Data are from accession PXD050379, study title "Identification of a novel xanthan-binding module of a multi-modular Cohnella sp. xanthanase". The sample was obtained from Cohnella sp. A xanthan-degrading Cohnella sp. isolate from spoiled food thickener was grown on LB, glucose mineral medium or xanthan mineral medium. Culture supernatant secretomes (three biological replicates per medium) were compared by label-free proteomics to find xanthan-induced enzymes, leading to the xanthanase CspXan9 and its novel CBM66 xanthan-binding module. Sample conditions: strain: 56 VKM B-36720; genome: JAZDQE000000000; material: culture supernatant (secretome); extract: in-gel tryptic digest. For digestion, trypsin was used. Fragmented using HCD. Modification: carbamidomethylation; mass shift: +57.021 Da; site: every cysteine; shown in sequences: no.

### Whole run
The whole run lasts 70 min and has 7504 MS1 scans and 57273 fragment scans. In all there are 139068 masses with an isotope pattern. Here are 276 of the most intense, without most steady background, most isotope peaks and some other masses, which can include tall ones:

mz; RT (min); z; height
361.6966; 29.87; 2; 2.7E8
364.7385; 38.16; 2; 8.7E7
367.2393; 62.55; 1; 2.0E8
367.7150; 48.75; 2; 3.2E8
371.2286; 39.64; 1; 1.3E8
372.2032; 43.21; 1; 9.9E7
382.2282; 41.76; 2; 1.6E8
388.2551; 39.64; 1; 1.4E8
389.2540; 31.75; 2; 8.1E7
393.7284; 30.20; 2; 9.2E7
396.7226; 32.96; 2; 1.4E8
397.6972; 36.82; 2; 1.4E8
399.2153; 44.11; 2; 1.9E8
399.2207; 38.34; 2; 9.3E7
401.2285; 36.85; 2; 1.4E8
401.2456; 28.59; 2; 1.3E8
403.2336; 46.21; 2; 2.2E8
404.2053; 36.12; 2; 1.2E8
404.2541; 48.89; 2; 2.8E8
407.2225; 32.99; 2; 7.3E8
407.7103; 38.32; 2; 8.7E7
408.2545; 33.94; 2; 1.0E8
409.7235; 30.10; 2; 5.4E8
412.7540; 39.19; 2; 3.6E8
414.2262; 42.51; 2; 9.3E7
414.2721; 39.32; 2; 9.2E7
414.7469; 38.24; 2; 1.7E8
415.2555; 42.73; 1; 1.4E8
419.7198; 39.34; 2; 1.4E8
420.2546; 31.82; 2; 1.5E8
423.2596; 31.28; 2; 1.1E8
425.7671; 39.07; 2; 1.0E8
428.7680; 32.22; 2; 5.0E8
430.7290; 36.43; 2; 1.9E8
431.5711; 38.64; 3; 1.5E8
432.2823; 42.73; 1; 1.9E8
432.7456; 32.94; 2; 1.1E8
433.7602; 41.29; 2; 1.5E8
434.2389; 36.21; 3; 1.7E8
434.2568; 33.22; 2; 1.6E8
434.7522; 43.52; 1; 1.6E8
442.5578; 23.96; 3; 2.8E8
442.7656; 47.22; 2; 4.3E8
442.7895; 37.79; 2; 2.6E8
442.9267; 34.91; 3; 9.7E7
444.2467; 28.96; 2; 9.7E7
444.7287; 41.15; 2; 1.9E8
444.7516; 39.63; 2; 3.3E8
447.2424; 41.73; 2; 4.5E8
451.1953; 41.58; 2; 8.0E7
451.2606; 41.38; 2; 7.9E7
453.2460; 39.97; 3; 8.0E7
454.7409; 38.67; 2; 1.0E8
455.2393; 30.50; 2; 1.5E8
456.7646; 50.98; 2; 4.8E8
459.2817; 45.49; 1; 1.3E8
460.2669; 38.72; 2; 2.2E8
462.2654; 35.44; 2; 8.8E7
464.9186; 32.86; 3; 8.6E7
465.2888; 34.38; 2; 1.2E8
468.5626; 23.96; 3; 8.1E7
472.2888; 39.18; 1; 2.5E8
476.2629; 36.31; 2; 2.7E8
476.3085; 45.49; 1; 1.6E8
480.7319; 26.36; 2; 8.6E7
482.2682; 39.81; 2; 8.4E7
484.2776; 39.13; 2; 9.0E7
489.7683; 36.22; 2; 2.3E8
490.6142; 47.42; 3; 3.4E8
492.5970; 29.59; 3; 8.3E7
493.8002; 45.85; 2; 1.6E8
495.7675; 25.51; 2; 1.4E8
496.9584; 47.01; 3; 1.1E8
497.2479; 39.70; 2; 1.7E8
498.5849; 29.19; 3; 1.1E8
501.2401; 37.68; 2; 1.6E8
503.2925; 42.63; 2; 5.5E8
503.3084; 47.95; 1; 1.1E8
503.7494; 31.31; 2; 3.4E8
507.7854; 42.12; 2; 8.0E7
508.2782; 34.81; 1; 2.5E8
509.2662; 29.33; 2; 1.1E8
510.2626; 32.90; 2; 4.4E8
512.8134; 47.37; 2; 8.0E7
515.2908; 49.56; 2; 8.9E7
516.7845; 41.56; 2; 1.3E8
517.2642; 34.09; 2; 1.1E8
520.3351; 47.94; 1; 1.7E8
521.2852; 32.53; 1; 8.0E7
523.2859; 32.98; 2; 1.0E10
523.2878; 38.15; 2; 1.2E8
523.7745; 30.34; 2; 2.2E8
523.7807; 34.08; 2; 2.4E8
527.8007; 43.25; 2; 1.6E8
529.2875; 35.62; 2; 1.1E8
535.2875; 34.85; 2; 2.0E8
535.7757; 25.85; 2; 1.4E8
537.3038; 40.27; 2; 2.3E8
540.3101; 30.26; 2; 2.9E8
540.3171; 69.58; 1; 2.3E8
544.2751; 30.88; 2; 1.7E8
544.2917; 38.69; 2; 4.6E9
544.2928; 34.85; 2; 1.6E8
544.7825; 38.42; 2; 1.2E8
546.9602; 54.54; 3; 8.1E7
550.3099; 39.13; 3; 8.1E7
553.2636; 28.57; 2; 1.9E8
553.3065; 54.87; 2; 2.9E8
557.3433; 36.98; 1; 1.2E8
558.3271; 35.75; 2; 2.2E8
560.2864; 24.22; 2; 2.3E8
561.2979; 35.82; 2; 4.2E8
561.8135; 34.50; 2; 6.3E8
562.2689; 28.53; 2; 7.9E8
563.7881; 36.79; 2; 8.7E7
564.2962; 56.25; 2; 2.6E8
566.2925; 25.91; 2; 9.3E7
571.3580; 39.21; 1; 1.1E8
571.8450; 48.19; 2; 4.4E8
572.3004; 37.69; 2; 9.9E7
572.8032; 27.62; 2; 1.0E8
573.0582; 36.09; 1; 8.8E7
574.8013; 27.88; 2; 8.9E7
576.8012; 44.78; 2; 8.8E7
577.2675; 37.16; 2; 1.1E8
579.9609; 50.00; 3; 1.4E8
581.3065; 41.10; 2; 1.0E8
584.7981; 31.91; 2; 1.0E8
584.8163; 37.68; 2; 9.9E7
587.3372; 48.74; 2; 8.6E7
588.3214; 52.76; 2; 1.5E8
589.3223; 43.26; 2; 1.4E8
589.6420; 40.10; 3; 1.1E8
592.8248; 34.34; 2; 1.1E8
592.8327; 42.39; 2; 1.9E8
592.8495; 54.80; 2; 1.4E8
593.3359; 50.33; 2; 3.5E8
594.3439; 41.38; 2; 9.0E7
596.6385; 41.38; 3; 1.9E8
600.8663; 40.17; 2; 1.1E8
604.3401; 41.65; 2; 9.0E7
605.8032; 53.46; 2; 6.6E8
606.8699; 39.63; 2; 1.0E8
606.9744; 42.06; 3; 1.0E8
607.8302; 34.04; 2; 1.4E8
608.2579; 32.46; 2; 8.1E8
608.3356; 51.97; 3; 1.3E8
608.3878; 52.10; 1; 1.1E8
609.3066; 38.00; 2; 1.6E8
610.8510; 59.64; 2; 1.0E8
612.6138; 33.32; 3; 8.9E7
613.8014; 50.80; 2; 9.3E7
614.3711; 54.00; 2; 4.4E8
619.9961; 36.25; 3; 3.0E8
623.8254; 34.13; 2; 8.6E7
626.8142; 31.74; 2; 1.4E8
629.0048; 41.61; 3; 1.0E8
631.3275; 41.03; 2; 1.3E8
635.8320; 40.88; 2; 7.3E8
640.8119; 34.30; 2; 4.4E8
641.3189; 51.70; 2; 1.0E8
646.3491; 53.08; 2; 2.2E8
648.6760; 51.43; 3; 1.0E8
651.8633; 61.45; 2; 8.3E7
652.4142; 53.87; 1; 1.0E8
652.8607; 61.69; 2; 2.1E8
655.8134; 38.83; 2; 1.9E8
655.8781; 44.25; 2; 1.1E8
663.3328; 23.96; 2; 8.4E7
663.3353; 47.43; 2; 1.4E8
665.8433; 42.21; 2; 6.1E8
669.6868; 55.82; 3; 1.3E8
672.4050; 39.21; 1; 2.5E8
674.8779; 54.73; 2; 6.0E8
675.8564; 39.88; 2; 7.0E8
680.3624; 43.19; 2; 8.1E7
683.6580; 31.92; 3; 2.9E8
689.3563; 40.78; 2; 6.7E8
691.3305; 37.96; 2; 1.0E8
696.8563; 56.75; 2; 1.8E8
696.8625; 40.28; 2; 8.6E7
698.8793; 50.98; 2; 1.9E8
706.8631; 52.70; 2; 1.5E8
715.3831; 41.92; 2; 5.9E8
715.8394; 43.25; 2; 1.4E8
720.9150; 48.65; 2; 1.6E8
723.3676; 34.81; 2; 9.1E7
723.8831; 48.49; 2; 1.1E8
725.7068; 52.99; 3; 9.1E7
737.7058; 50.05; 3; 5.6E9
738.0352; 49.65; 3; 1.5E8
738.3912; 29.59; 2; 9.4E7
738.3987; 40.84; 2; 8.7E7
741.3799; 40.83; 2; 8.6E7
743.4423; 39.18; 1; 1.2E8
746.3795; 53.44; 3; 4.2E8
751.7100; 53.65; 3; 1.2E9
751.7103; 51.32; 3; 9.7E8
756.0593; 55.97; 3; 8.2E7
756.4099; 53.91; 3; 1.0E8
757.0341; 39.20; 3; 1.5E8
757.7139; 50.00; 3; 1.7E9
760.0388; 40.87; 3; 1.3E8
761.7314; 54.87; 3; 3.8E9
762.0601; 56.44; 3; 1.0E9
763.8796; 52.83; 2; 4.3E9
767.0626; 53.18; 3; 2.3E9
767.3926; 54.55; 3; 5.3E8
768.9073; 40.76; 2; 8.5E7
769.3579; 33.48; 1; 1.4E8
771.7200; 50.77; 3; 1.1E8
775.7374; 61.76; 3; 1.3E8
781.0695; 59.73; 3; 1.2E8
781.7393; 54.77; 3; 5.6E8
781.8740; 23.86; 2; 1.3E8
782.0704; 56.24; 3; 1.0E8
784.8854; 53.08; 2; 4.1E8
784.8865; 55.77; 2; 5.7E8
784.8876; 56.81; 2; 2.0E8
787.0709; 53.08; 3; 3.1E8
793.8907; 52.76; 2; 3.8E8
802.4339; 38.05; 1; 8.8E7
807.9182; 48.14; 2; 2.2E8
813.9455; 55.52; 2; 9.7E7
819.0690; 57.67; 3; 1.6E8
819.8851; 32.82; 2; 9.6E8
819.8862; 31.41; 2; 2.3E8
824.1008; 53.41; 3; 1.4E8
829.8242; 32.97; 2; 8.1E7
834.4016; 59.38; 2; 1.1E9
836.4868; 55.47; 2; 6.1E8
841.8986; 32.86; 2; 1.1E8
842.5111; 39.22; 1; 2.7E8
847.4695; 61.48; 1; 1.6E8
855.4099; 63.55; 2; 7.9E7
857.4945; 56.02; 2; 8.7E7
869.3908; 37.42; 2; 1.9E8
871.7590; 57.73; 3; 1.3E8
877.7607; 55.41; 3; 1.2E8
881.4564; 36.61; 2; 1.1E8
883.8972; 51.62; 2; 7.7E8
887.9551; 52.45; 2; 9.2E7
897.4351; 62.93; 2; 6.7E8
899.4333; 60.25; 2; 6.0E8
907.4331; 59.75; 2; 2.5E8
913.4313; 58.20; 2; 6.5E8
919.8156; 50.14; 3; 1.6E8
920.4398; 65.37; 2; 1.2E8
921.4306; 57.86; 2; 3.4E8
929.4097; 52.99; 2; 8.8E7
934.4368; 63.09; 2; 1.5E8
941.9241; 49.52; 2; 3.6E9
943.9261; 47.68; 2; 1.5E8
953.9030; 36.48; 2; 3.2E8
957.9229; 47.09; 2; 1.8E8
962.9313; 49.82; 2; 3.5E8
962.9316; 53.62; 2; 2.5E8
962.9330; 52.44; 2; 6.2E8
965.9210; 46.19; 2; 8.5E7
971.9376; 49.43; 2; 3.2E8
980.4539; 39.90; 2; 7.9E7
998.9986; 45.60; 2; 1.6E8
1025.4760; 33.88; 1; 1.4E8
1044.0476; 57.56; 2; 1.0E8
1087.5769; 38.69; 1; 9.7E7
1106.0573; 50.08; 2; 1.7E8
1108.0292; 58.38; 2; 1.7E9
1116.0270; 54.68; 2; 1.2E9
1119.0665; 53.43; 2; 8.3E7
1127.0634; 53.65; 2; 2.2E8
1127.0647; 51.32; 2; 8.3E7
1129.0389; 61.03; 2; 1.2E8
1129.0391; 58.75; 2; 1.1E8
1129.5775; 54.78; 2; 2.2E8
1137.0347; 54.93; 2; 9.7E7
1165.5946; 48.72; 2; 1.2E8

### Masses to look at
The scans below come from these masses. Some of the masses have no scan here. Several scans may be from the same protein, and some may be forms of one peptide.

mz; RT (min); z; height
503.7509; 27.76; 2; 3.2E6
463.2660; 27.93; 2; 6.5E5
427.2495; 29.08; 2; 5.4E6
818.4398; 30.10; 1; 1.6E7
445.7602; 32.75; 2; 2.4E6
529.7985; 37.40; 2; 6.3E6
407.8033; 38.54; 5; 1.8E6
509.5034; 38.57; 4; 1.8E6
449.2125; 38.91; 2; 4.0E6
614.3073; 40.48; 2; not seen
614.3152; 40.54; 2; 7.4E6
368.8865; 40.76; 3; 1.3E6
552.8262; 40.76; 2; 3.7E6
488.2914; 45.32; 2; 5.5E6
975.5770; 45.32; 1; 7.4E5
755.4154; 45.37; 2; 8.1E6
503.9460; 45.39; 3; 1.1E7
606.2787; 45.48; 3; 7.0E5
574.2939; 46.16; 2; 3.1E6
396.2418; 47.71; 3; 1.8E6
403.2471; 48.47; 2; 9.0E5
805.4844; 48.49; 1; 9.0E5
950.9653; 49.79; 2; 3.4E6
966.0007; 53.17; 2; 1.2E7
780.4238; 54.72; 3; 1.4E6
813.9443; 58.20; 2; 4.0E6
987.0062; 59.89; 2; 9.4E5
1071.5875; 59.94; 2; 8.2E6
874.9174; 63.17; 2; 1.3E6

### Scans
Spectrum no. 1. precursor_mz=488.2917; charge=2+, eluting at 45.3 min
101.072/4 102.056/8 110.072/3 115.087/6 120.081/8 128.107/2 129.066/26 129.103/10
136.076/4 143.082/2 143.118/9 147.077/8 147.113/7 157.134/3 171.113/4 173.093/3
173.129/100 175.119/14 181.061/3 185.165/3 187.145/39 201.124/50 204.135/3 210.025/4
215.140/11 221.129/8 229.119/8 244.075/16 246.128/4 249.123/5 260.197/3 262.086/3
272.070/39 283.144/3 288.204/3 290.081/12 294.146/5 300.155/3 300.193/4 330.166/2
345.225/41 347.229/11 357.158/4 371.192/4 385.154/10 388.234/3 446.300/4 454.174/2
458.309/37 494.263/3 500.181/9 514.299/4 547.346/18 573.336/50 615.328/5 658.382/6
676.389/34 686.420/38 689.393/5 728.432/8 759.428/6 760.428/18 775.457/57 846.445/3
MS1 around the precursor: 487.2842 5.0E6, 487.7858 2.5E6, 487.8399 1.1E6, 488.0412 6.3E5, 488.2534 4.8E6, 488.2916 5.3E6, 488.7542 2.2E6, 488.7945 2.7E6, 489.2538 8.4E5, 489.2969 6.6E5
Fragment annotation:
m/z 102.06: immonium E
m/z 129.10: y1-H2O
m/z 147.11: y1
m/z 173.13: a2
m/z 201.12: b2
m/z 215.14: y4-NH3^2
m/z 260.20: y2
m/z 300.19: b3
m/z 330.17: int(VET)
m/z 347.23: y3
m/z 388.23: y7^2
m/z 446.30: y4
m/z 547.35: y5
m/z 658.38: y6-H2O
m/z 676.39: y6
m/z 775.46: y7
Matches:
#1 SLVETVSLK - firm, 98%

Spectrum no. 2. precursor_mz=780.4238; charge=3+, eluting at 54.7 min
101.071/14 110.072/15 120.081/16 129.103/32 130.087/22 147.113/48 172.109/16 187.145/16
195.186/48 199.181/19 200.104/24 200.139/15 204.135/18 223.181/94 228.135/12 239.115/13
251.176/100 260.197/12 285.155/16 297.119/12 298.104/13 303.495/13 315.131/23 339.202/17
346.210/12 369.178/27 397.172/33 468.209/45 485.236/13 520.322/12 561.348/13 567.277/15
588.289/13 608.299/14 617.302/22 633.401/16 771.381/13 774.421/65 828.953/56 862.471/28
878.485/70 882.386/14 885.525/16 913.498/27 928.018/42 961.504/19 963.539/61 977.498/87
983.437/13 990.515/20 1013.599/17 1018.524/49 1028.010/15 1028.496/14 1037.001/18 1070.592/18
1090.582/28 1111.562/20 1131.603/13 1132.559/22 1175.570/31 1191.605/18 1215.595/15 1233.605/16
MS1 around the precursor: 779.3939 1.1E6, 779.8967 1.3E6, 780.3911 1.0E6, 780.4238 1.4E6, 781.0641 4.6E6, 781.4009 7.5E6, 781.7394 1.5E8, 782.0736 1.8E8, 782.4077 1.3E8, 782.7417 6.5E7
Fragment annotation: -
Matches: unknown

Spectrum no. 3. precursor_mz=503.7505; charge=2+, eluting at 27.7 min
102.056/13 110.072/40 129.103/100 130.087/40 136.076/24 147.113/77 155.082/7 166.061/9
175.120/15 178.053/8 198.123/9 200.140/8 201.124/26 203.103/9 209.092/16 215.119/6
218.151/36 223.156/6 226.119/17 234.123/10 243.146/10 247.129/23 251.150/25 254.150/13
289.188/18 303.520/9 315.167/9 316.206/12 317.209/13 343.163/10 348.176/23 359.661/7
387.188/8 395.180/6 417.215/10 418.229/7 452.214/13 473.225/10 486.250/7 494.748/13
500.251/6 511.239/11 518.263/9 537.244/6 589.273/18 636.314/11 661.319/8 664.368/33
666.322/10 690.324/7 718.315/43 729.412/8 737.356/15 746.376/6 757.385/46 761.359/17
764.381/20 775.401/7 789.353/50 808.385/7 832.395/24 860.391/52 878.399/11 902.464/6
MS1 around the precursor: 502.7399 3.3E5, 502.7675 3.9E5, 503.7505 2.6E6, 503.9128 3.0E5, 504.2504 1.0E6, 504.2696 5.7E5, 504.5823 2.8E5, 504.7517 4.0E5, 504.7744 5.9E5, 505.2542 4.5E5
Fragment annotation:
m/z 102.06: immonium E
m/z 129.10: y1-H2O
m/z 130.09: y1-NH3
m/z 147.11: y1
m/z 200.14: y2-H2O
m/z 201.12: y2-NH3
m/z 218.15: y2
m/z 289.19: y3
m/z 359.66: b5^2
m/z 395.18: b6^2
m/z 418.23: y4
m/z 494.75: p-H2O^2
m/z 589.27: b4
m/z 661.32: y6
m/z 690.32: a5
m/z 718.32: b5
m/z 761.36: a6
m/z 789.35: b6
m/z 808.39: y7
m/z 832.40: a7
m/z 860.39: b7
Matches:
#1 [Acetyl]-RFNEEAAK - good, 90%

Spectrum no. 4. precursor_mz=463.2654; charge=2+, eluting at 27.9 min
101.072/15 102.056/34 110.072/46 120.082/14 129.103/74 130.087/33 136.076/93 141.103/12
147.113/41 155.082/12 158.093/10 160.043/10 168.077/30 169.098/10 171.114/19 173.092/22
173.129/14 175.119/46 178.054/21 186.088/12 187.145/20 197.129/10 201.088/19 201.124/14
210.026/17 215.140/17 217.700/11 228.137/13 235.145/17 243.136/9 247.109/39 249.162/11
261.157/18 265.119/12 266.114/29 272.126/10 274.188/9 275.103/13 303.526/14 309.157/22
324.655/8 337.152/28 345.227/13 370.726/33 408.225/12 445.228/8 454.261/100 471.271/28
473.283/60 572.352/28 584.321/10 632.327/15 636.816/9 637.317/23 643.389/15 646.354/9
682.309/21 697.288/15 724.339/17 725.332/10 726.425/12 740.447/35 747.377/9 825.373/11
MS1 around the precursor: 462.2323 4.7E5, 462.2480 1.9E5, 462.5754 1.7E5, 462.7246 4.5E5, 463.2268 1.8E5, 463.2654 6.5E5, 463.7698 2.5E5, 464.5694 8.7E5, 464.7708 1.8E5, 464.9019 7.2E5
Fragment annotation:
m/z 101.07: a1
m/z 158.09: a2
m/z 168.08: b2-H2O
m/z 175.12: y1
m/z 186.09: b2
m/z 266.11: b3-NH3
m/z 274.19: y2
m/z 337.15: b4-NH3
m/z 345.23: y3
m/z 370.73: y7^2
m/z 454.26: p-H2O^2
m/z 473.28: y4
m/z 572.35: y5
m/z 643.39: y6
m/z 740.45: y7
Matches:
#1 QGPAVQAVR - firm, 99%

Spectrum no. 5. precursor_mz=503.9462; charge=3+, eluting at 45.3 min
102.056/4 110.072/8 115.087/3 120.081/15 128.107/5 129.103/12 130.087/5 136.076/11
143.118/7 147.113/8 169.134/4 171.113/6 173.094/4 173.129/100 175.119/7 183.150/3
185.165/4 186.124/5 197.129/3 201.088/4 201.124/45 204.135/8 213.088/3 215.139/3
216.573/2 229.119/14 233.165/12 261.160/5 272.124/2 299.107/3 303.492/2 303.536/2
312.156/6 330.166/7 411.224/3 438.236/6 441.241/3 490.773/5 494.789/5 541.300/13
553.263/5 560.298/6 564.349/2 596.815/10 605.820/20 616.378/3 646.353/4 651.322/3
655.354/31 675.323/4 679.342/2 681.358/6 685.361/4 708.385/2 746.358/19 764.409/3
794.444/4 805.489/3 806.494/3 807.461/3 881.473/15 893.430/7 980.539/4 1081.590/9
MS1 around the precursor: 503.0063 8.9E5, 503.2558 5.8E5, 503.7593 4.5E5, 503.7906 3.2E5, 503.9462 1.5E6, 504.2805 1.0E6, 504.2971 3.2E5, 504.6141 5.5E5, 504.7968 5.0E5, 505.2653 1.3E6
Relative to scan 1, the neutral mass is about 534.25 Da heavier. Recurring here: scan 1's b2 and y1. Shifted by that mass, divided by the ion's charge: scan 1's y2 to 794.44 (y7 here), y3 to 881.47 (y8 here), y4 to 980.54 (y9 here), y5 to 1081.59 (y10 here), y7^2 to 655.35 (y12^2 here).
Fragment annotation:
m/z 102.06: immonium E
m/z 129.10: y1-H2O
m/z 130.09: y1-NH3
m/z 136.08: immonium Y
m/z 147.11: y1
m/z 173.13: a2
m/z 186.12: y2-H2O
m/z 201.12: b2
m/z 204.14: y2
m/z 229.12: int(VE)
m/z 312.16: int(VET-H2O)
m/z 330.17: int(VET)
m/z 411.22: b4-H2O
m/z 438.24: y4
m/z 441.24: y8^2
m/z 490.77: y9^2
m/z 541.30: y10^2
m/z 553.26: y5
m/z 596.82: y11-H2O^2
m/z 605.82: y11^2
m/z 646.35: y12-H2O^2
m/z 655.35: y12^2
m/z 681.36: y6
m/z 794.44: y7
m/z 881.47: y8
m/z 980.54: y9
m/z 1081.59: y10
Matches:
#1 SLVETVSLKDYAGK - firm, 99%

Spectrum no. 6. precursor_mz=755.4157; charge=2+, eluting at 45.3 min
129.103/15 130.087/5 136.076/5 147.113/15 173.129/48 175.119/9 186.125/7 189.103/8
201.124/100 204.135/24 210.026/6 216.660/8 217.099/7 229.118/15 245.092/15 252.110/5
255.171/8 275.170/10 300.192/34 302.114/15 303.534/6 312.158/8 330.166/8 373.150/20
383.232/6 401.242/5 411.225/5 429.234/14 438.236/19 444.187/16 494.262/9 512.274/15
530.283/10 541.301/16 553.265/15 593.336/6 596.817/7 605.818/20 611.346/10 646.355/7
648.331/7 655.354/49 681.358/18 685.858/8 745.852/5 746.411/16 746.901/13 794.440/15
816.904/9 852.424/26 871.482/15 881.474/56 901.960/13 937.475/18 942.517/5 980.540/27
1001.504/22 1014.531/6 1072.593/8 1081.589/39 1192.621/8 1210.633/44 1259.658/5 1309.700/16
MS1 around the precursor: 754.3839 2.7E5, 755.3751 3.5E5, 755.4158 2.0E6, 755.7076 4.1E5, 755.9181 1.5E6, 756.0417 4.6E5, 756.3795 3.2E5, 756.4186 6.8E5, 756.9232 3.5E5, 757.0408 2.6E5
The same neutral mass as scan 5, at another charge and at about the same time. Recurring here: scan 5's y6, y7, y8, y9, y10, y10^2, y11^2 and y12^2.
Fragment annotation:
m/z 129.10: y1-H2O
m/z 130.09: y1-NH3
m/z 136.08: immonium Y
m/z 147.11: y1
m/z 173.13: a2
m/z 186.13: y2-H2O
m/z 201.12: b2
m/z 204.14: y2
m/z 229.12: int(VE)
m/z 275.17: y3
m/z 300.19: b3
m/z 312.16: int(VET-H2O)
m/z 330.17: int(VET)
m/z 401.24: a4
m/z 411.23: b4-H2O
m/z 429.23: b4
m/z 438.24: y4
m/z 512.27: b5-H2O
m/z 530.28: b5
m/z 541.30: y10^2
m/z 553.27: y5
m/z 596.82: y11-H2O^2
m/z 605.82: y11^2
m/z 611.35: b6-H2O
m/z 646.36: y12-H2O^2
m/z 655.35: y12^2
m/z 681.36: y6
m/z 746.41: p-H2O^2
m/z 746.90: p-NH3^2
m/z 794.44: y7
m/z 881.47: y8
m/z 980.54: y9
m/z 1072.59: b10
m/z 1081.59: y10
m/z 1192.62: y11-H2O
m/z 1210.63: y11
m/z 1309.70: y12
Matches:
#1 SLVETVSLKDYAGK - firm, 99%

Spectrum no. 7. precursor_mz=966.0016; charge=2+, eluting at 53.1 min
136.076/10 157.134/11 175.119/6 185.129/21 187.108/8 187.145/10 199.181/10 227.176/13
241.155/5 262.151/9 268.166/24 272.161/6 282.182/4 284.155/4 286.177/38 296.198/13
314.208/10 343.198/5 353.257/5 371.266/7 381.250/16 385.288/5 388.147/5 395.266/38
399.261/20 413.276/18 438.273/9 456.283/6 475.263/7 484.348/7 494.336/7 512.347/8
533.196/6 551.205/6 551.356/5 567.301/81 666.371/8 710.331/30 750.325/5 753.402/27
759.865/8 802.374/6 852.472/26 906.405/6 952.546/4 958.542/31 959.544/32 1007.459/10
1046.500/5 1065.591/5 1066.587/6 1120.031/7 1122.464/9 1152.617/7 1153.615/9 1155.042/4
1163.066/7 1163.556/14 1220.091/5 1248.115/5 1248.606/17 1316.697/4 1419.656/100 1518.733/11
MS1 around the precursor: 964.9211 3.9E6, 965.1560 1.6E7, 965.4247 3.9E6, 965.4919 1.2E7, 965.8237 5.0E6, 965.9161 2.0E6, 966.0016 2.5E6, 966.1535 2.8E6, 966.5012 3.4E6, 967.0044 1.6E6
Fragment annotation:
m/z 175.12: y1
m/z 199.18: a2
m/z 227.18: b2
m/z 268.17: int(SVV-H2O)
m/z 286.18: int(SVV)
m/z 296.20: b3-H2O
m/z 314.21: b3
m/z 395.27: b4-H2O
m/z 399.26: int(ISVV)
m/z 413.28: b4
m/z 475.26: y4
m/z 484.35: a5
m/z 494.34: b5-H2O
m/z 512.35: b5
m/z 710.33: y13^2
m/z 750.33: y6
m/z 759.87: y14^2
m/z 906.41: y8
m/z 1007.46: y9
m/z 1419.66: y13
m/z 1518.73: y14
Matches:
#1 LISVVPSIDTGVCDAQTR - firm, 99%

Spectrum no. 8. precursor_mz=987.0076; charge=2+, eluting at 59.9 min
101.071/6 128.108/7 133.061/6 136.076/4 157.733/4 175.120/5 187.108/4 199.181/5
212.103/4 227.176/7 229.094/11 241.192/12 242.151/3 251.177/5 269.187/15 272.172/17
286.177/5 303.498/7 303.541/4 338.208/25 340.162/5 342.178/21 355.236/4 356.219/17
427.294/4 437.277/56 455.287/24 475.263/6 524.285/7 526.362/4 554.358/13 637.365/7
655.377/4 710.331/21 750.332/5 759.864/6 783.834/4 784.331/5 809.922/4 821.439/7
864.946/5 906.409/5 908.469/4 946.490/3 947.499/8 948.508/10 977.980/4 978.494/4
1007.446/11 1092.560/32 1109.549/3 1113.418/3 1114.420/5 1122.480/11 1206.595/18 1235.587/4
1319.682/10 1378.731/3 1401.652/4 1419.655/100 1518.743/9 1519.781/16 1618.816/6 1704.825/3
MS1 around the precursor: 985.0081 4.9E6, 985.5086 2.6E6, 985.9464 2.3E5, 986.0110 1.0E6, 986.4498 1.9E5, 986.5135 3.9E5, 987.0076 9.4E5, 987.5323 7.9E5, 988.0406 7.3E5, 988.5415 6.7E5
Compared with scan 7, the neutral mass is about 42.01 Da heavier. Shared peaks include scan 7's y4, y6, y8, y9, y13, y13^2, y14 and y14^2. Moved by the same mass: scan 7's b2 to 269.19, b3 to 356.22, b4 to 455.29, b5 to 554.36.
Fragment annotation:
m/z 101.07: immonium Q
m/z 128.11: a1
m/z 175.12: y1
m/z 187.11: int(SV)
m/z 241.19: a2
m/z 251.18: b2-H2O
m/z 269.19: b2
m/z 286.18: int(SVV)
m/z 338.21: b3-H2O
m/z 356.22: b3
m/z 427.29: a4
m/z 437.28: b4-H2O
m/z 455.29: b4
m/z 475.26: y4
m/z 526.36: a5
m/z 554.36: b5
m/z 710.33: y13^2
m/z 750.33: y6
m/z 759.86: y14^2
m/z 906.41: y8
m/z 978.49: p-NH3^2
m/z 1007.45: y9
m/z 1122.48: y10
m/z 1235.59: y11
m/z 1401.65: y13-H2O
m/z 1419.66: y13
m/z 1518.74: y14
m/z 1704.83: y16
Matches:
#1 [Acetyl]-LISVVPSIDTGVCDAQTR - good, 85%

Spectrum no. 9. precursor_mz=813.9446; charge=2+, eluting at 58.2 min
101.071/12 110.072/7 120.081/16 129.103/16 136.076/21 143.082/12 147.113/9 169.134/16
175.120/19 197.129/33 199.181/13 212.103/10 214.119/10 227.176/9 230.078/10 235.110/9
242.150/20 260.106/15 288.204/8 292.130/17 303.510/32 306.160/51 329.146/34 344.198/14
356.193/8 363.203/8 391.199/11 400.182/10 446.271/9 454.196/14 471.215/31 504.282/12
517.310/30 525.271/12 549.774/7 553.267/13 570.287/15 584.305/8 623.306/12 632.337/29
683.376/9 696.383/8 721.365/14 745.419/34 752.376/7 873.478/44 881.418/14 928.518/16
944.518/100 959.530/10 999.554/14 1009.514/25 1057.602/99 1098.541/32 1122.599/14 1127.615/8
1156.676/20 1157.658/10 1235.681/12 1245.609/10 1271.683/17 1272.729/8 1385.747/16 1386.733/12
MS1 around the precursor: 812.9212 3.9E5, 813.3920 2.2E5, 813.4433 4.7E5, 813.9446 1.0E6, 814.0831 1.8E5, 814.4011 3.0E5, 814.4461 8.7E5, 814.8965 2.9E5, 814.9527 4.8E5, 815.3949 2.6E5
Fragment annotation:
m/z 120.08: immonium F
m/z 136.08: immonium Y
m/z 175.12: y1
m/z 235.11: b2
m/z 292.13: b3
m/z 306.16: y2
m/z 363.20: a4
m/z 391.20: b4
m/z 504.28: b5
m/z 696.38: y12^2
m/z 752.38: y6
m/z 881.42: y7
m/z 1009.51: y8
m/z 1122.60: y9
m/z 1235.68: y10
Matches:
#1 AYGVLIKEFALDMR picked at isotope +1 - firm, 99%

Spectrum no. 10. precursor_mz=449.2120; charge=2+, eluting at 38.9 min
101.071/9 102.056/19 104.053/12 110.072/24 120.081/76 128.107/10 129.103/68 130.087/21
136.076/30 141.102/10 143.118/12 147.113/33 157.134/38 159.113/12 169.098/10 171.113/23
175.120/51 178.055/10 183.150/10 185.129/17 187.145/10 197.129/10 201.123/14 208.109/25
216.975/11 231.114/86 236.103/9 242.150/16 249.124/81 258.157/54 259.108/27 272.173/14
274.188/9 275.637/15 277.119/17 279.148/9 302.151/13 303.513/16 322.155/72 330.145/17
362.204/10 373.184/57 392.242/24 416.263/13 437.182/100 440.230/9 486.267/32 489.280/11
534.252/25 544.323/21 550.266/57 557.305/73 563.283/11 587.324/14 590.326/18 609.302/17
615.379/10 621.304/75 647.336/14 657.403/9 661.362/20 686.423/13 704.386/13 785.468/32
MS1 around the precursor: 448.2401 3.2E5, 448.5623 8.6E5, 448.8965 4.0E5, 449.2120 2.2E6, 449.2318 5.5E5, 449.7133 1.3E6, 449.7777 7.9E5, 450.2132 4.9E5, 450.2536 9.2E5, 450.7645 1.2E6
Fragment annotation:
m/z 102.06: a1
m/z 104.05: immonium M
m/z 120.08: immonium F
m/z 175.12: y1
m/z 249.12: a2
m/z 258.16: y2-CH4SO
m/z 259.11: b2-H2O
m/z 275.64: y4^2
m/z 277.12: b2
m/z 302.15: y5-H2O^2
m/z 322.16: y2
m/z 330.15: b3-H2O
m/z 373.18: y3-CH4SO
m/z 437.18: y3
m/z 486.27: y4-CH4SO
m/z 550.27: y4
m/z 557.31: y5-CH4SO
m/z 621.30: y5
Matches:
#1 EFALDM[Oxidation]R - firm, 98%

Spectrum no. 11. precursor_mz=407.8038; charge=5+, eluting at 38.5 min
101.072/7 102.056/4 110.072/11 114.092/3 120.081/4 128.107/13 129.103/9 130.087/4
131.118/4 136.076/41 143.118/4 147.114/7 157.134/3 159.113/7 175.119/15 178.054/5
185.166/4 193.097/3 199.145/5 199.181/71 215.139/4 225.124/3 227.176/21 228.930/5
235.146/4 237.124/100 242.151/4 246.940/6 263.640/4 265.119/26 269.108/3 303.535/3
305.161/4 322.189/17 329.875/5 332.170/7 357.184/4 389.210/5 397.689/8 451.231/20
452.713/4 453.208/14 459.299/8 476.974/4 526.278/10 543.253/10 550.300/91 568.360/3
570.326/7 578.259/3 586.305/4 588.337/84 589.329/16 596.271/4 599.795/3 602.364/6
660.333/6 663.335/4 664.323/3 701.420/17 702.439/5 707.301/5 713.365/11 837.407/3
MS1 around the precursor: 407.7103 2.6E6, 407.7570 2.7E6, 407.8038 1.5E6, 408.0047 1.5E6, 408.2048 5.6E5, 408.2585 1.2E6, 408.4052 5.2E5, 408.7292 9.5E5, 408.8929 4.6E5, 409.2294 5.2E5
Fragment annotation:
m/z 101.07: immonium Q
m/z 102.06: immonium E
m/z 110.07: immonium H
m/z 136.08: immonium Y
m/z 175.12: y1
m/z 225.12: b2-NH3
m/z 242.15: b2
m/z 263.64: y4^2
m/z 332.17: y5^2
m/z 389.21: y3
m/z 397.69: y6^2
m/z 452.71: y7-H2O^2
m/z 453.21: y7-NH3^2
m/z 526.28: y4
m/z 543.25: y8^2
m/z 578.26: b5-NH3
m/z 599.80: y9^2
m/z 663.34: y5
m/z 664.32: y10^2
m/z 837.41: b7
Matches:
#1 LQTDHIELYQMHHVDR - firm, 99%

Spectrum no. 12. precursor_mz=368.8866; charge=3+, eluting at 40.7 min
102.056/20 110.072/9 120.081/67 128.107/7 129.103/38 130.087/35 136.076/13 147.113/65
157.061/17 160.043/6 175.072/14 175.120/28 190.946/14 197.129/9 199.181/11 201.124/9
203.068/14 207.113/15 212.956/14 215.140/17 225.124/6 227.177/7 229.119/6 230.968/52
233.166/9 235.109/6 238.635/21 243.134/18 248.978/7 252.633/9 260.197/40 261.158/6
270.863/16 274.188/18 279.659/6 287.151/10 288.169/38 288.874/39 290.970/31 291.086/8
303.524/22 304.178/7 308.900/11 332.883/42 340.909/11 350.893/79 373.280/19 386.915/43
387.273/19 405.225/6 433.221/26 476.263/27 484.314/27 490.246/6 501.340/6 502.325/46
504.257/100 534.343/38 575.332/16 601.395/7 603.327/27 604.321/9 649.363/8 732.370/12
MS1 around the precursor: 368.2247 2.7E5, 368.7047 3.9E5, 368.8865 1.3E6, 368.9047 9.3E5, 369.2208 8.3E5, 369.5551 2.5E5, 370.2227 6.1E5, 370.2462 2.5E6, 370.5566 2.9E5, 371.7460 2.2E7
Fragment annotation:
m/z 102.06: immonium E
m/z 120.08: immonium F
m/z 129.10: y1-H2O
m/z 130.09: y1-NH3
m/z 147.11: y1
m/z 252.63: b4^2
m/z 260.20: y2
m/z 287.15: b2-NH3
m/z 304.18: b2
m/z 373.28: y3
m/z 405.23: a3
m/z 433.22: b3
m/z 476.26: a4
m/z 484.31: y4-H2O
m/z 502.33: y4
m/z 504.26: b4
m/z 575.33: a5
m/z 601.40: y5
m/z 603.33: b5
m/z 732.37: b6
Matches:
#1 FREAVEIIK - firm, 99%

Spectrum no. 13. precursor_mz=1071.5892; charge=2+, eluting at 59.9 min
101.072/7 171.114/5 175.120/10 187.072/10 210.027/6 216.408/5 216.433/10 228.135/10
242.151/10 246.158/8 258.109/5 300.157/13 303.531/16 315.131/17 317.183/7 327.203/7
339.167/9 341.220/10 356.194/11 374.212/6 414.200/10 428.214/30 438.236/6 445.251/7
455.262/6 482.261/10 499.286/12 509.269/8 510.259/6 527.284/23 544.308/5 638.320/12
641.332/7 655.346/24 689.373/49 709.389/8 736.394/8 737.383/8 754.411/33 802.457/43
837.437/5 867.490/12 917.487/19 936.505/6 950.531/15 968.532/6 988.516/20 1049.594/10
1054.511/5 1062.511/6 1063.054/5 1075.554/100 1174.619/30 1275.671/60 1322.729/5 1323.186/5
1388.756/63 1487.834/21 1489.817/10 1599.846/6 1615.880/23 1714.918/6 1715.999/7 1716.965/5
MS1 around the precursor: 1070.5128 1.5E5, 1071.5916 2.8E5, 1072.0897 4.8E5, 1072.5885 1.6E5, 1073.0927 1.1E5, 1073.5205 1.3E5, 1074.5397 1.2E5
Fragment annotation:
m/z 101.07: immonium Q
m/z 171.11: b2
m/z 175.12: y1
m/z 187.07: int(GE)
m/z 228.14: int(QV)
m/z 246.16: y2
m/z 258.11: int(EQ)
m/z 300.16: b3
m/z 315.13: int(GEQ)
m/z 327.20: int(VQV)
m/z 341.22: int(QVL)
m/z 356.19: int(QVQ)
m/z 374.21: y3
m/z 414.20: int(GEQV)
m/z 428.21: b4
m/z 445.25: y4
m/z 455.26: int(QVQV)
m/z 499.29: a5
m/z 509.27: b5-H2O
m/z 510.26: b5-NH3
m/z 527.28: b5
m/z 638.32: b6-NH3
m/z 655.35: b6
m/z 689.37: y6
m/z 736.39: b7-H2O
m/z 737.38: b7-NH3
m/z 754.41: b7
m/z 802.46: y7
m/z 867.49: b8
m/z 917.49: y8
m/z 950.53: b9-H2O
m/z 968.53: b9
m/z 988.52: y9
m/z 1049.59: b10-H2O
m/z 1063.05: p-NH3^2
m/z 1075.55: y10
m/z 1174.62: y11
m/z 1275.67: y12
m/z 1388.76: y13
m/z 1487.83: y14
m/z 1615.88: y15
m/z 1714.92: y16
Matches:
#1 LGEQVQVLTVSADLPFAQAR - firm, 99%

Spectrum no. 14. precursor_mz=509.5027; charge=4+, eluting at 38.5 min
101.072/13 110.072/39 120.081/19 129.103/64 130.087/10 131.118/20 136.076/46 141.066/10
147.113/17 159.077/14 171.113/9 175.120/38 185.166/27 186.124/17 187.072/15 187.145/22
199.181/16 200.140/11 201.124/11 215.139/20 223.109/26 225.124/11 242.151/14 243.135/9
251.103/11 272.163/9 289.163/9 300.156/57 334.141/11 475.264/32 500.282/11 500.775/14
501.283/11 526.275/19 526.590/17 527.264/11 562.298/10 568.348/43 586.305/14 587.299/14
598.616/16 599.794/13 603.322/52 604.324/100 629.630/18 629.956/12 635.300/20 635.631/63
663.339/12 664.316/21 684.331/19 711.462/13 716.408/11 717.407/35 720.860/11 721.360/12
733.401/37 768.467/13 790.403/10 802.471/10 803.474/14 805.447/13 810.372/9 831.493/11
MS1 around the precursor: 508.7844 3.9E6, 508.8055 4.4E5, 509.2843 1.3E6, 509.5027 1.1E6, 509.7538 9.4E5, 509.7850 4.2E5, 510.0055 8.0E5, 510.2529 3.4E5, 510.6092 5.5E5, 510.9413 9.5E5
Same neutral mass as scan 11, in a different charge state and at about the same time. The peaks in common include scan 11's b2, y1, y4, y5, y9^2 and y10^2.
Fragment annotation:
m/z 101.07: immonium Q
m/z 110.07: immonium H
m/z 136.08: immonium Y
m/z 175.12: y1
m/z 225.12: b2-NH3
m/z 242.15: b2
m/z 526.28: y4
m/z 526.59: y12^3
m/z 598.62: y14^3
m/z 599.79: y9^2
m/z 663.34: y5
m/z 664.32: y10^2
m/z 720.86: y11^2
m/z 721.36: y11^2 13C
Matches:
#1 LQTDHIELYQMHHVDR - firm, 99%

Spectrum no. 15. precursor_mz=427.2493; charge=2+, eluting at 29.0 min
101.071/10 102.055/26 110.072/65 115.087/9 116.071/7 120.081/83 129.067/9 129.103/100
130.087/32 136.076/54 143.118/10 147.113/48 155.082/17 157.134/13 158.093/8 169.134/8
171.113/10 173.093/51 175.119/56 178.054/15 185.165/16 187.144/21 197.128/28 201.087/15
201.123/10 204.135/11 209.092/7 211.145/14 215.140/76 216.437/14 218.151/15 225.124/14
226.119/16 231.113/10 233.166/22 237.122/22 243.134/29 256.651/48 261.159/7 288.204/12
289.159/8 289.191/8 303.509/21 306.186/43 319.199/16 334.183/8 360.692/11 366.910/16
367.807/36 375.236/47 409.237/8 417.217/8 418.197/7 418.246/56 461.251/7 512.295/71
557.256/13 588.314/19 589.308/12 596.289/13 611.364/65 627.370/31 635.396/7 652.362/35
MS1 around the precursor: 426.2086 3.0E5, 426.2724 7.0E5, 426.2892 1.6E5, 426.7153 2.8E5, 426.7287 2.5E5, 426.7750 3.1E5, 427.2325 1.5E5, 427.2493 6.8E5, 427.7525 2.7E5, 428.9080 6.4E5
Fragment annotation:
m/z 102.06: a1
m/z 110.07: immonium H
m/z 158.09: y1-NH3
m/z 175.12: y1
m/z 215.14: a2
m/z 225.12: b2-H2O
m/z 243.13: b2
m/z 256.65: y4^2
m/z 288.20: y2
m/z 306.19: y5^2
m/z 375.24: y3
m/z 418.25: p-H2O^2
m/z 461.25: b4-H2O
m/z 512.30: y4
m/z 611.36: y5
Matches:
#1 EIVHSLR - good, 85%

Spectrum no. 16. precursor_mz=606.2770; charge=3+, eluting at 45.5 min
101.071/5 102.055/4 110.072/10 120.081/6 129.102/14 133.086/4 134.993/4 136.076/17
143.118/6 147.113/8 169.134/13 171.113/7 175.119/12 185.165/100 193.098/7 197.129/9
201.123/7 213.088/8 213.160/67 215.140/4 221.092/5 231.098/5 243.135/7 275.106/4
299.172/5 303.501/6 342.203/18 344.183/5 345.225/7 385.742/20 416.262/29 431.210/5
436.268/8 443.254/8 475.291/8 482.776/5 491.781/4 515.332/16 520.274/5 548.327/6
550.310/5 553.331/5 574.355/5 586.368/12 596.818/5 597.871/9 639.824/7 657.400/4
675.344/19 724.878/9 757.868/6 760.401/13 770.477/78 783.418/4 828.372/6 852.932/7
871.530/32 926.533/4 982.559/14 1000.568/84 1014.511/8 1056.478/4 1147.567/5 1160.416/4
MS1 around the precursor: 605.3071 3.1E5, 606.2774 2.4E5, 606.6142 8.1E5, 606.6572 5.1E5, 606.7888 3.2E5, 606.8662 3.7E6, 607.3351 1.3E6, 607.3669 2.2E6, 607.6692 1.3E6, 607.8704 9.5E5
Fragment annotation:
m/z 102.06: immonium E
m/z 110.07: immonium H
m/z 136.08: immonium Y
m/z 175.12: y1
m/z 345.23: y3
m/z 416.26: y4
m/z 515.33: y5
m/z 586.37: y6
m/z 657.40: y7
m/z 1160.42: b9
Matches:
#1 [Formyl]-EMTEHPDYEAAVAAVR - speculative, 35%

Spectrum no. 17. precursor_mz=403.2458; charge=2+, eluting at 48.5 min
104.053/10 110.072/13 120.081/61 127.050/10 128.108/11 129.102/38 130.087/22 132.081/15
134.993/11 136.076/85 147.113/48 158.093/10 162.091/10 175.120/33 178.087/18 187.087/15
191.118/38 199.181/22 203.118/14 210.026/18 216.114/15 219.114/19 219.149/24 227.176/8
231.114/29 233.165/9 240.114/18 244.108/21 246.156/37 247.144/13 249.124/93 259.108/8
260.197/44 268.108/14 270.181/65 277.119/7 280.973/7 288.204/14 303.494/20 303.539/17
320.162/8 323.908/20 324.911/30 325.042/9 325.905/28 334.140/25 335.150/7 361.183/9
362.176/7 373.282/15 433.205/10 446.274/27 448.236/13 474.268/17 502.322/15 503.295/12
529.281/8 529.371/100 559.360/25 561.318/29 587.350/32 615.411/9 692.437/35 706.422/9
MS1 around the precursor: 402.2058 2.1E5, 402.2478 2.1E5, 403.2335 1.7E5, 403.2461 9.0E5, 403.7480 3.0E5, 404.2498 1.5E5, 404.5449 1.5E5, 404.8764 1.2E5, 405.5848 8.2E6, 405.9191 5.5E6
Fragment annotation:
m/z 129.10: y1-H2O
m/z 130.09: y1-NH3
m/z 136.08: immonium Y
m/z 147.11: y1
m/z 249.12: a2
m/z 259.11: b2-H2O
m/z 260.20: y2
m/z 270.18: int(GVL)
m/z 277.12: b2
m/z 320.16: int(YGV)
m/z 334.14: b3
m/z 373.28: y3
m/z 433.21: b4
m/z 529.37: y5
m/z 692.44: y6
Matches:
#1 [Acetyl]-AYGVLIK - good, 85%

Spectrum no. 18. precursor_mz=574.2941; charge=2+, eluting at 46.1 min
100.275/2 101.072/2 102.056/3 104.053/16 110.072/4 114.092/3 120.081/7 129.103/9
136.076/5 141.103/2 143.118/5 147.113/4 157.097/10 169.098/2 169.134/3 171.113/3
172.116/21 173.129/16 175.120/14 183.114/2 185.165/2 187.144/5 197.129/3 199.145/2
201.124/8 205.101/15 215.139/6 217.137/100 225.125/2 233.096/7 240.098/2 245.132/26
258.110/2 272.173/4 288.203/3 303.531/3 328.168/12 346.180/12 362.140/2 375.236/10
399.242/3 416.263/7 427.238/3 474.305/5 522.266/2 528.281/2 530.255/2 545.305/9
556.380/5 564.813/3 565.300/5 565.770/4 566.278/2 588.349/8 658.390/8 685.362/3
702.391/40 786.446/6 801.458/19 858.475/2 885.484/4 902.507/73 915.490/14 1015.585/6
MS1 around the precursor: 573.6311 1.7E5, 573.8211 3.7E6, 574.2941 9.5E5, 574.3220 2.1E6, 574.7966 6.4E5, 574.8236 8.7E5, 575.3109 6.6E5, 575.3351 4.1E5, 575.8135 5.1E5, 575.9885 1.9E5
Fragment annotation:
m/z 101.07: immonium Q
m/z 102.06: immonium E
m/z 104.05: immonium M
m/z 175.12: y1
m/z 205.10: a2
m/z 233.10: b2
m/z 288.20: y2
m/z 362.14: b3
m/z 416.26: y4
m/z 528.28: y5-NH3
m/z 545.31: y5
m/z 658.39: y6
m/z 786.45: y7
m/z 915.49: y8
Matches:
#1 TMEQLEGALR - firm, 99%

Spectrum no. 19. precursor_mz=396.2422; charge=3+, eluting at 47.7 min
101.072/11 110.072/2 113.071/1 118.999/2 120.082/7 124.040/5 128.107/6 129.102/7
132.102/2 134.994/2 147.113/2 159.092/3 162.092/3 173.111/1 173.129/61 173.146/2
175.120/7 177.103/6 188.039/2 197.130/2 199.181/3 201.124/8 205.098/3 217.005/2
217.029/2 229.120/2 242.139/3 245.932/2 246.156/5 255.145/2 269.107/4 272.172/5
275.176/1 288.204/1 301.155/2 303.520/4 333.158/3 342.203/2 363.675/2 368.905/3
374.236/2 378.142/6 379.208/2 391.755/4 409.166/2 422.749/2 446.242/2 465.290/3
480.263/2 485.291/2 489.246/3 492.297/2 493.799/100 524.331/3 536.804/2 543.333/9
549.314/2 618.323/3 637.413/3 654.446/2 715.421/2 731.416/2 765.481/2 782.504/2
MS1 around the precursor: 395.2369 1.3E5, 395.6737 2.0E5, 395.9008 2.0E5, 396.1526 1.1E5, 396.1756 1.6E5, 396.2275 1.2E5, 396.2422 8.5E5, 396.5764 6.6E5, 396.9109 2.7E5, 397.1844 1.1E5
Fragment annotation:
m/z 101.07: immonium Q
m/z 120.08: immonium F
m/z 173.13: a2
m/z 175.12: y1
m/z 177.10: int(GF-CO)
m/z 201.12: b2
m/z 205.10: int(GF)
m/z 255.15: y2-NH3
m/z 272.17: y2
m/z 333.16: int(GFQ)
m/z 391.76: y6^2
m/z 446.24: int(GFQL)
m/z 465.29: y7^2
m/z 485.29: y8-NH3^2
m/z 493.80: y8^2
m/z 524.33: y4-NH3
m/z 543.33: y9^2
m/z 637.41: y5-NH3
m/z 654.45: y5
m/z 765.48: y6-NH3
m/z 782.50: y6
Matches:
#1 TVGFQLLRPR - firm, 99%

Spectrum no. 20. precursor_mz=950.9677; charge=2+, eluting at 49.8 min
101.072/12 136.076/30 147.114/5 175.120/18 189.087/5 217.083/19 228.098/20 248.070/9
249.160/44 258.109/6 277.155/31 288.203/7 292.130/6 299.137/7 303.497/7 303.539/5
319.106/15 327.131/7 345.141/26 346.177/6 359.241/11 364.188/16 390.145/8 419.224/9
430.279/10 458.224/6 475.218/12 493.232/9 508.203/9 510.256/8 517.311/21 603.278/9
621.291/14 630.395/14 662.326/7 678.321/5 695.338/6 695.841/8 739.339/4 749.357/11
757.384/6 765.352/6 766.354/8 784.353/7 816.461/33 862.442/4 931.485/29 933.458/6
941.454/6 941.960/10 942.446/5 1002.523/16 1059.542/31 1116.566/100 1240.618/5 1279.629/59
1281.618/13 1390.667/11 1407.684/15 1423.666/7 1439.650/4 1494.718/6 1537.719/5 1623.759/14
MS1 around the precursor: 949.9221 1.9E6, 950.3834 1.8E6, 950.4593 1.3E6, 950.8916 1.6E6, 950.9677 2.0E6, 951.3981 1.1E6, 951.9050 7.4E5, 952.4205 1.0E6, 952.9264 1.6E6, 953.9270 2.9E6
Fragment annotation:
m/z 101.07: immonium Q
m/z 136.08: immonium Y
m/z 175.12: y1
m/z 189.09: int(SE-CO)
m/z 217.08: int(SE)
m/z 249.16: a2
m/z 258.11: int(EQ)
m/z 277.16: b2
m/z 288.20: y2
m/z 292.13: int(QY)
m/z 327.13: int(SEQ-H2O)
m/z 345.14: int(SEQ)
m/z 346.18: b3-H2O
m/z 359.24: y3
m/z 364.19: b3
m/z 430.28: y4
m/z 458.22: int(LSEQ)
m/z 475.22: b4-H2O
m/z 493.23: b4
m/z 508.20: int(SEQY)
m/z 517.31: y5
m/z 603.28: b5-H2O
m/z 621.29: b5
m/z 630.40: y6
m/z 695.34: y14-H2O^2
m/z 695.84: y14-NH3^2
m/z 784.35: b6
m/z 816.46: y8
m/z 931.49: y9
m/z 941.45: p-H2O^2
m/z 941.96: p-H2O^2 13C
m/z 1002.52: y10
m/z 1059.54: y11
m/z 1116.57: y12
m/z 1279.63: y13
m/z 1390.67: y14-NH3
m/z 1407.68: y14
m/z 1623.76: y16
Matches:
#1 YLSEQYGGADGELSAALR picked at isotope +1 - firm, 99%

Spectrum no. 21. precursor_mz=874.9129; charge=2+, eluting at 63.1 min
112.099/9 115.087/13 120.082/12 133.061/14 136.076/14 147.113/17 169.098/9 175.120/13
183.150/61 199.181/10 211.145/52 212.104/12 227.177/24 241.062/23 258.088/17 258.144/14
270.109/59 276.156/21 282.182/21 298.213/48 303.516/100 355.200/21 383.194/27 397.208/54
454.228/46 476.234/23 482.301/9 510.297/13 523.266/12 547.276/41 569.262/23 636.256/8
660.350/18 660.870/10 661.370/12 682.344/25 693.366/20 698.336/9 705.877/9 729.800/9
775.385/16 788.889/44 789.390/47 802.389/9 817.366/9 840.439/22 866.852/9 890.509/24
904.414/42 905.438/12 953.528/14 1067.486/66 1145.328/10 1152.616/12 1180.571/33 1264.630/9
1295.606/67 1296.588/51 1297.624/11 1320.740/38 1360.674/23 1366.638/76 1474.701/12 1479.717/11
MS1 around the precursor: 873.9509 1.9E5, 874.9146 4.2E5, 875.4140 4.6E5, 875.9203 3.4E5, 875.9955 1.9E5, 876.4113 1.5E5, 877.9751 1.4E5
Fragment annotation:
m/z 136.08: immonium Y
m/z 147.11: y1
m/z 183.15: int(PI-CO)
m/z 211.15: int(PI)
m/z 258.14: y2-H2O
m/z 270.11: b3
m/z 276.16: y2
m/z 282.18: int(PIA)
m/z 355.20: a4
m/z 383.19: b4
m/z 397.21: int(DPIA)
m/z 454.23: b5
m/z 476.23: y4
m/z 510.30: int(PIADL)
m/z 547.28: y5
m/z 569.26: b6
m/z 660.35: y6
m/z 682.34: b7
m/z 775.39: y7
m/z 788.89: y14^2
m/z 789.39: y14^2 13C
m/z 904.41: y8
m/z 1067.49: y9
m/z 1180.57: y10
m/z 1295.61: y11
m/z 1366.64: y12
m/z 1479.72: y13
Matches:
#1 GDPIADLYEDIAAEEK - good, 90%

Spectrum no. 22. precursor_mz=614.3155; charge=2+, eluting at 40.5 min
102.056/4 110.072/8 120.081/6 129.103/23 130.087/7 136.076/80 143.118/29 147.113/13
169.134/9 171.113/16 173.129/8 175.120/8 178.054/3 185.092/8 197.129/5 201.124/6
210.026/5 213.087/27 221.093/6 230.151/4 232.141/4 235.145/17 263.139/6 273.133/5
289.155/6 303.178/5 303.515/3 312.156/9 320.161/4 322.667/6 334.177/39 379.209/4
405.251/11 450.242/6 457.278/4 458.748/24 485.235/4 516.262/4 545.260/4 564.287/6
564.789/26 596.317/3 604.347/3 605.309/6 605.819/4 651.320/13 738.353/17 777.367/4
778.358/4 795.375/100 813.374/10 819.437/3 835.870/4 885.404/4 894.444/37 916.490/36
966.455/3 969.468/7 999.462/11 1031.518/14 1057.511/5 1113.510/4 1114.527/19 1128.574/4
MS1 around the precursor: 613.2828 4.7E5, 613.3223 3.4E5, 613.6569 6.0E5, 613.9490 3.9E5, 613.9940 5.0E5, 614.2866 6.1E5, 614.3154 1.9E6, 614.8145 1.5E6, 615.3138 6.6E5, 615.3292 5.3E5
Fragment annotation:
m/z 120.08: immonium F
m/z 136.08: immonium Y
m/z 143.12: a2
m/z 171.11: b2
m/z 175.12: y1
m/z 221.09: int(GY)
m/z 232.14: y2
m/z 235.15: int(YV-CO)
m/z 263.14: int(YV)
m/z 303.18: y3
m/z 320.16: int(GYV)
m/z 334.18: b3
m/z 450.24: y4
m/z 564.29: y5
m/z 605.31: p-H2O^2
m/z 651.32: y6
m/z 738.35: y7
m/z 777.37: y8-H2O
m/z 795.38: y8
m/z 894.44: y9
m/z 1057.51: y10
m/z 1114.53: y11
Matches:
#1 IGYVGSSNFAGR - good, 90%
Likely co-fragmented peptide: VPDPNTFGGPVK/2 at m/z 614.32, with y1 147.11, b2 197.13, b3 312.16, y5 457.28, y6 604.35, y8 819.44, y9 916.49, y10 1031.52, y11 1128.57

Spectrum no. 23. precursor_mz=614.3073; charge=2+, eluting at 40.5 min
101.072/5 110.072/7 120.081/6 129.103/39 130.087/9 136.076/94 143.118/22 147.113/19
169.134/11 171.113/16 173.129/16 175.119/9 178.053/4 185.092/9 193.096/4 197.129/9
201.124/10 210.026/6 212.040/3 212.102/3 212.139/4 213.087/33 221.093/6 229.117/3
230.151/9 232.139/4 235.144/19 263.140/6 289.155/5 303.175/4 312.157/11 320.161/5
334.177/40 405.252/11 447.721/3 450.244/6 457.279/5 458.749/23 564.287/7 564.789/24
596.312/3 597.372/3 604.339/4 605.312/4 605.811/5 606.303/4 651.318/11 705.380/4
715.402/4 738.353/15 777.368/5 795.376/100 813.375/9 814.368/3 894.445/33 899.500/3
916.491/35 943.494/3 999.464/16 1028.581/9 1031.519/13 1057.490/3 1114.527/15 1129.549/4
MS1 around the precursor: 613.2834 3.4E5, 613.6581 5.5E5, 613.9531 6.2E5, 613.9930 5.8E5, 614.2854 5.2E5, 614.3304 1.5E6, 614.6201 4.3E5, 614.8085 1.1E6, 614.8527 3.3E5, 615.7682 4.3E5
Same precursor as scan 22 and at about the same time. The peaks in common include scan 22's y4, y5, y6, y7, y8, y9, y10 and y11.
Fragment annotation:
m/z 120.08: immonium F
m/z 136.08: immonium Y
m/z 143.12: a2
m/z 171.11: b2
m/z 175.12: y1
m/z 193.10: int(GY-CO)
m/z 221.09: int(GY)
m/z 232.14: y2
m/z 235.14: int(YV-CO)
m/z 263.14: int(YV)
m/z 303.18: y3
m/z 320.16: int(GYV)
m/z 334.18: b3
m/z 447.72: y9^2
m/z 450.24: y4
m/z 564.29: y5
m/z 605.31: p-H2O^2
m/z 605.81: p-H2O^2 13C
m/z 651.32: y6
m/z 738.35: y7
m/z 777.37: y8-H2O
m/z 795.38: y8
m/z 894.45: y9
m/z 1057.49: y10
m/z 1114.53: y11
Matches:
#1 IGYVGSSNFAGR - good, 90%
Likely co-fragmented peptide: VPDPNTFGGPVK/2 at m/z 614.32, with y1 147.11, b2 197.13, b3 312.16, y5 457.28, y9 916.49, y10 1031.52

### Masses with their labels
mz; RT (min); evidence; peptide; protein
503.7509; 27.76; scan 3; [Acetyl]-RFNEEAAK; tpx
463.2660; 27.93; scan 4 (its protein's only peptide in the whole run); QGPAVQAVR; O-methyltransferase (A0ABT6TJM7) (rests on one peptide)
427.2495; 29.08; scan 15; EIVHSLR; a variant or close relative of Manganese catalase family protein (A0ABT6TG38)
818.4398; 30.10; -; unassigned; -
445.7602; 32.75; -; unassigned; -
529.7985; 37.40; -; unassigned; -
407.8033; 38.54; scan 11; LQTDHIELYQMHHVDR; Aldo/keto reductase (A0ABT6THZ2)
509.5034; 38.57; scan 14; LQTDHIELYQMHHVDR; Aldo/keto reductase (A0ABT6THZ2)
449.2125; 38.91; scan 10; EFALDM[Oxidation]R; tpx
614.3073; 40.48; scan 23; IGYVGSSNFAGR; Aldo/keto reductase (A0ABT6THZ2)
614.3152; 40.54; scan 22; IGYVGSSNFAGR; Aldo/keto reductase (A0ABT6THZ2)
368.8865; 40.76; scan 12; FREAVEIIK; Manganese catalase family protein (A0ABT6TG38)
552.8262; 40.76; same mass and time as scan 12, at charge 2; FREAVEIIK; Manganese catalase family protein (A0ABT6TG38)
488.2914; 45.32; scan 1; SLVETVSLK; tpx
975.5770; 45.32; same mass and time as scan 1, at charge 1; SLVETVSLK; tpx
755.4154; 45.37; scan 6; SLVETVSLKDYAGK; tpx
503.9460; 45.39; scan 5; SLVETVSLKDYAGK; tpx
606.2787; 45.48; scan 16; [Formyl]-EMTEHPDYEAAVAAVR (only a guess); tpx, if the peptide is right
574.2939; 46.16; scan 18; TMEQLEGALR; Aldo/keto reductase (A0ABT6THZ2)
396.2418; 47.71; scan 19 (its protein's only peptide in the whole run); TVGFQLLRPR; DUF1453 domain-containing protein (A0ABT6TKD4) (rests on one peptide)
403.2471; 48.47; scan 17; [Acetyl]-AYGVLIK; tpx
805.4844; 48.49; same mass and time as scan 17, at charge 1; [Acetyl]-AYGVLIK; tpx
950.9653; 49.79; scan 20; YLSEQYGGADGELSAALR picked at isotope +1; Manganese catalase family protein (A0ABT6TG38)
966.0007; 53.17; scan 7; LISVVPSIDTGVCDAQTR; tpx
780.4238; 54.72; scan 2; unassigned; -
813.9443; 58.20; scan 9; AYGVLIKEFALDMR picked at isotope +1; tpx
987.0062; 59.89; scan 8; [Acetyl]-LISVVPSIDTGVCDAQTR; tpx
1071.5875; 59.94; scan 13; LGEQVQVLTVSADLPFAQAR; tpx
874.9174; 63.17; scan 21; GDPIADLYEDIAAEEK; Manganese catalase family protein (A0ABT6TG38)

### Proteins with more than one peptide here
- Scans 1, 3, 5, 6, 7, 8, 9, 10, 13 and 17: 8 peptides of Thiol peroxidase (tpx, A0ABT6TDM3, Cohnella hashimotonis). These scans cover residues 37-50, 53-98 and 122-135 of its 172 residues. Scan 16 may belong here too.
- Scans 11, 14, 18, 22 and 23: 3 peptides of Aldo/keto reductase (KB449_11430, A0ABT6THZ2, Cohnella hashimotonis). These scans cover residues 119-134, 154-165 and 286-295 of its 325 residues.
- Scans 12, 15, 20 and 21: 4 peptides of Manganese catalase family protein (KB449_07490, A0ABT6TG38, Cohnella hashimotonis) or of its close relatives.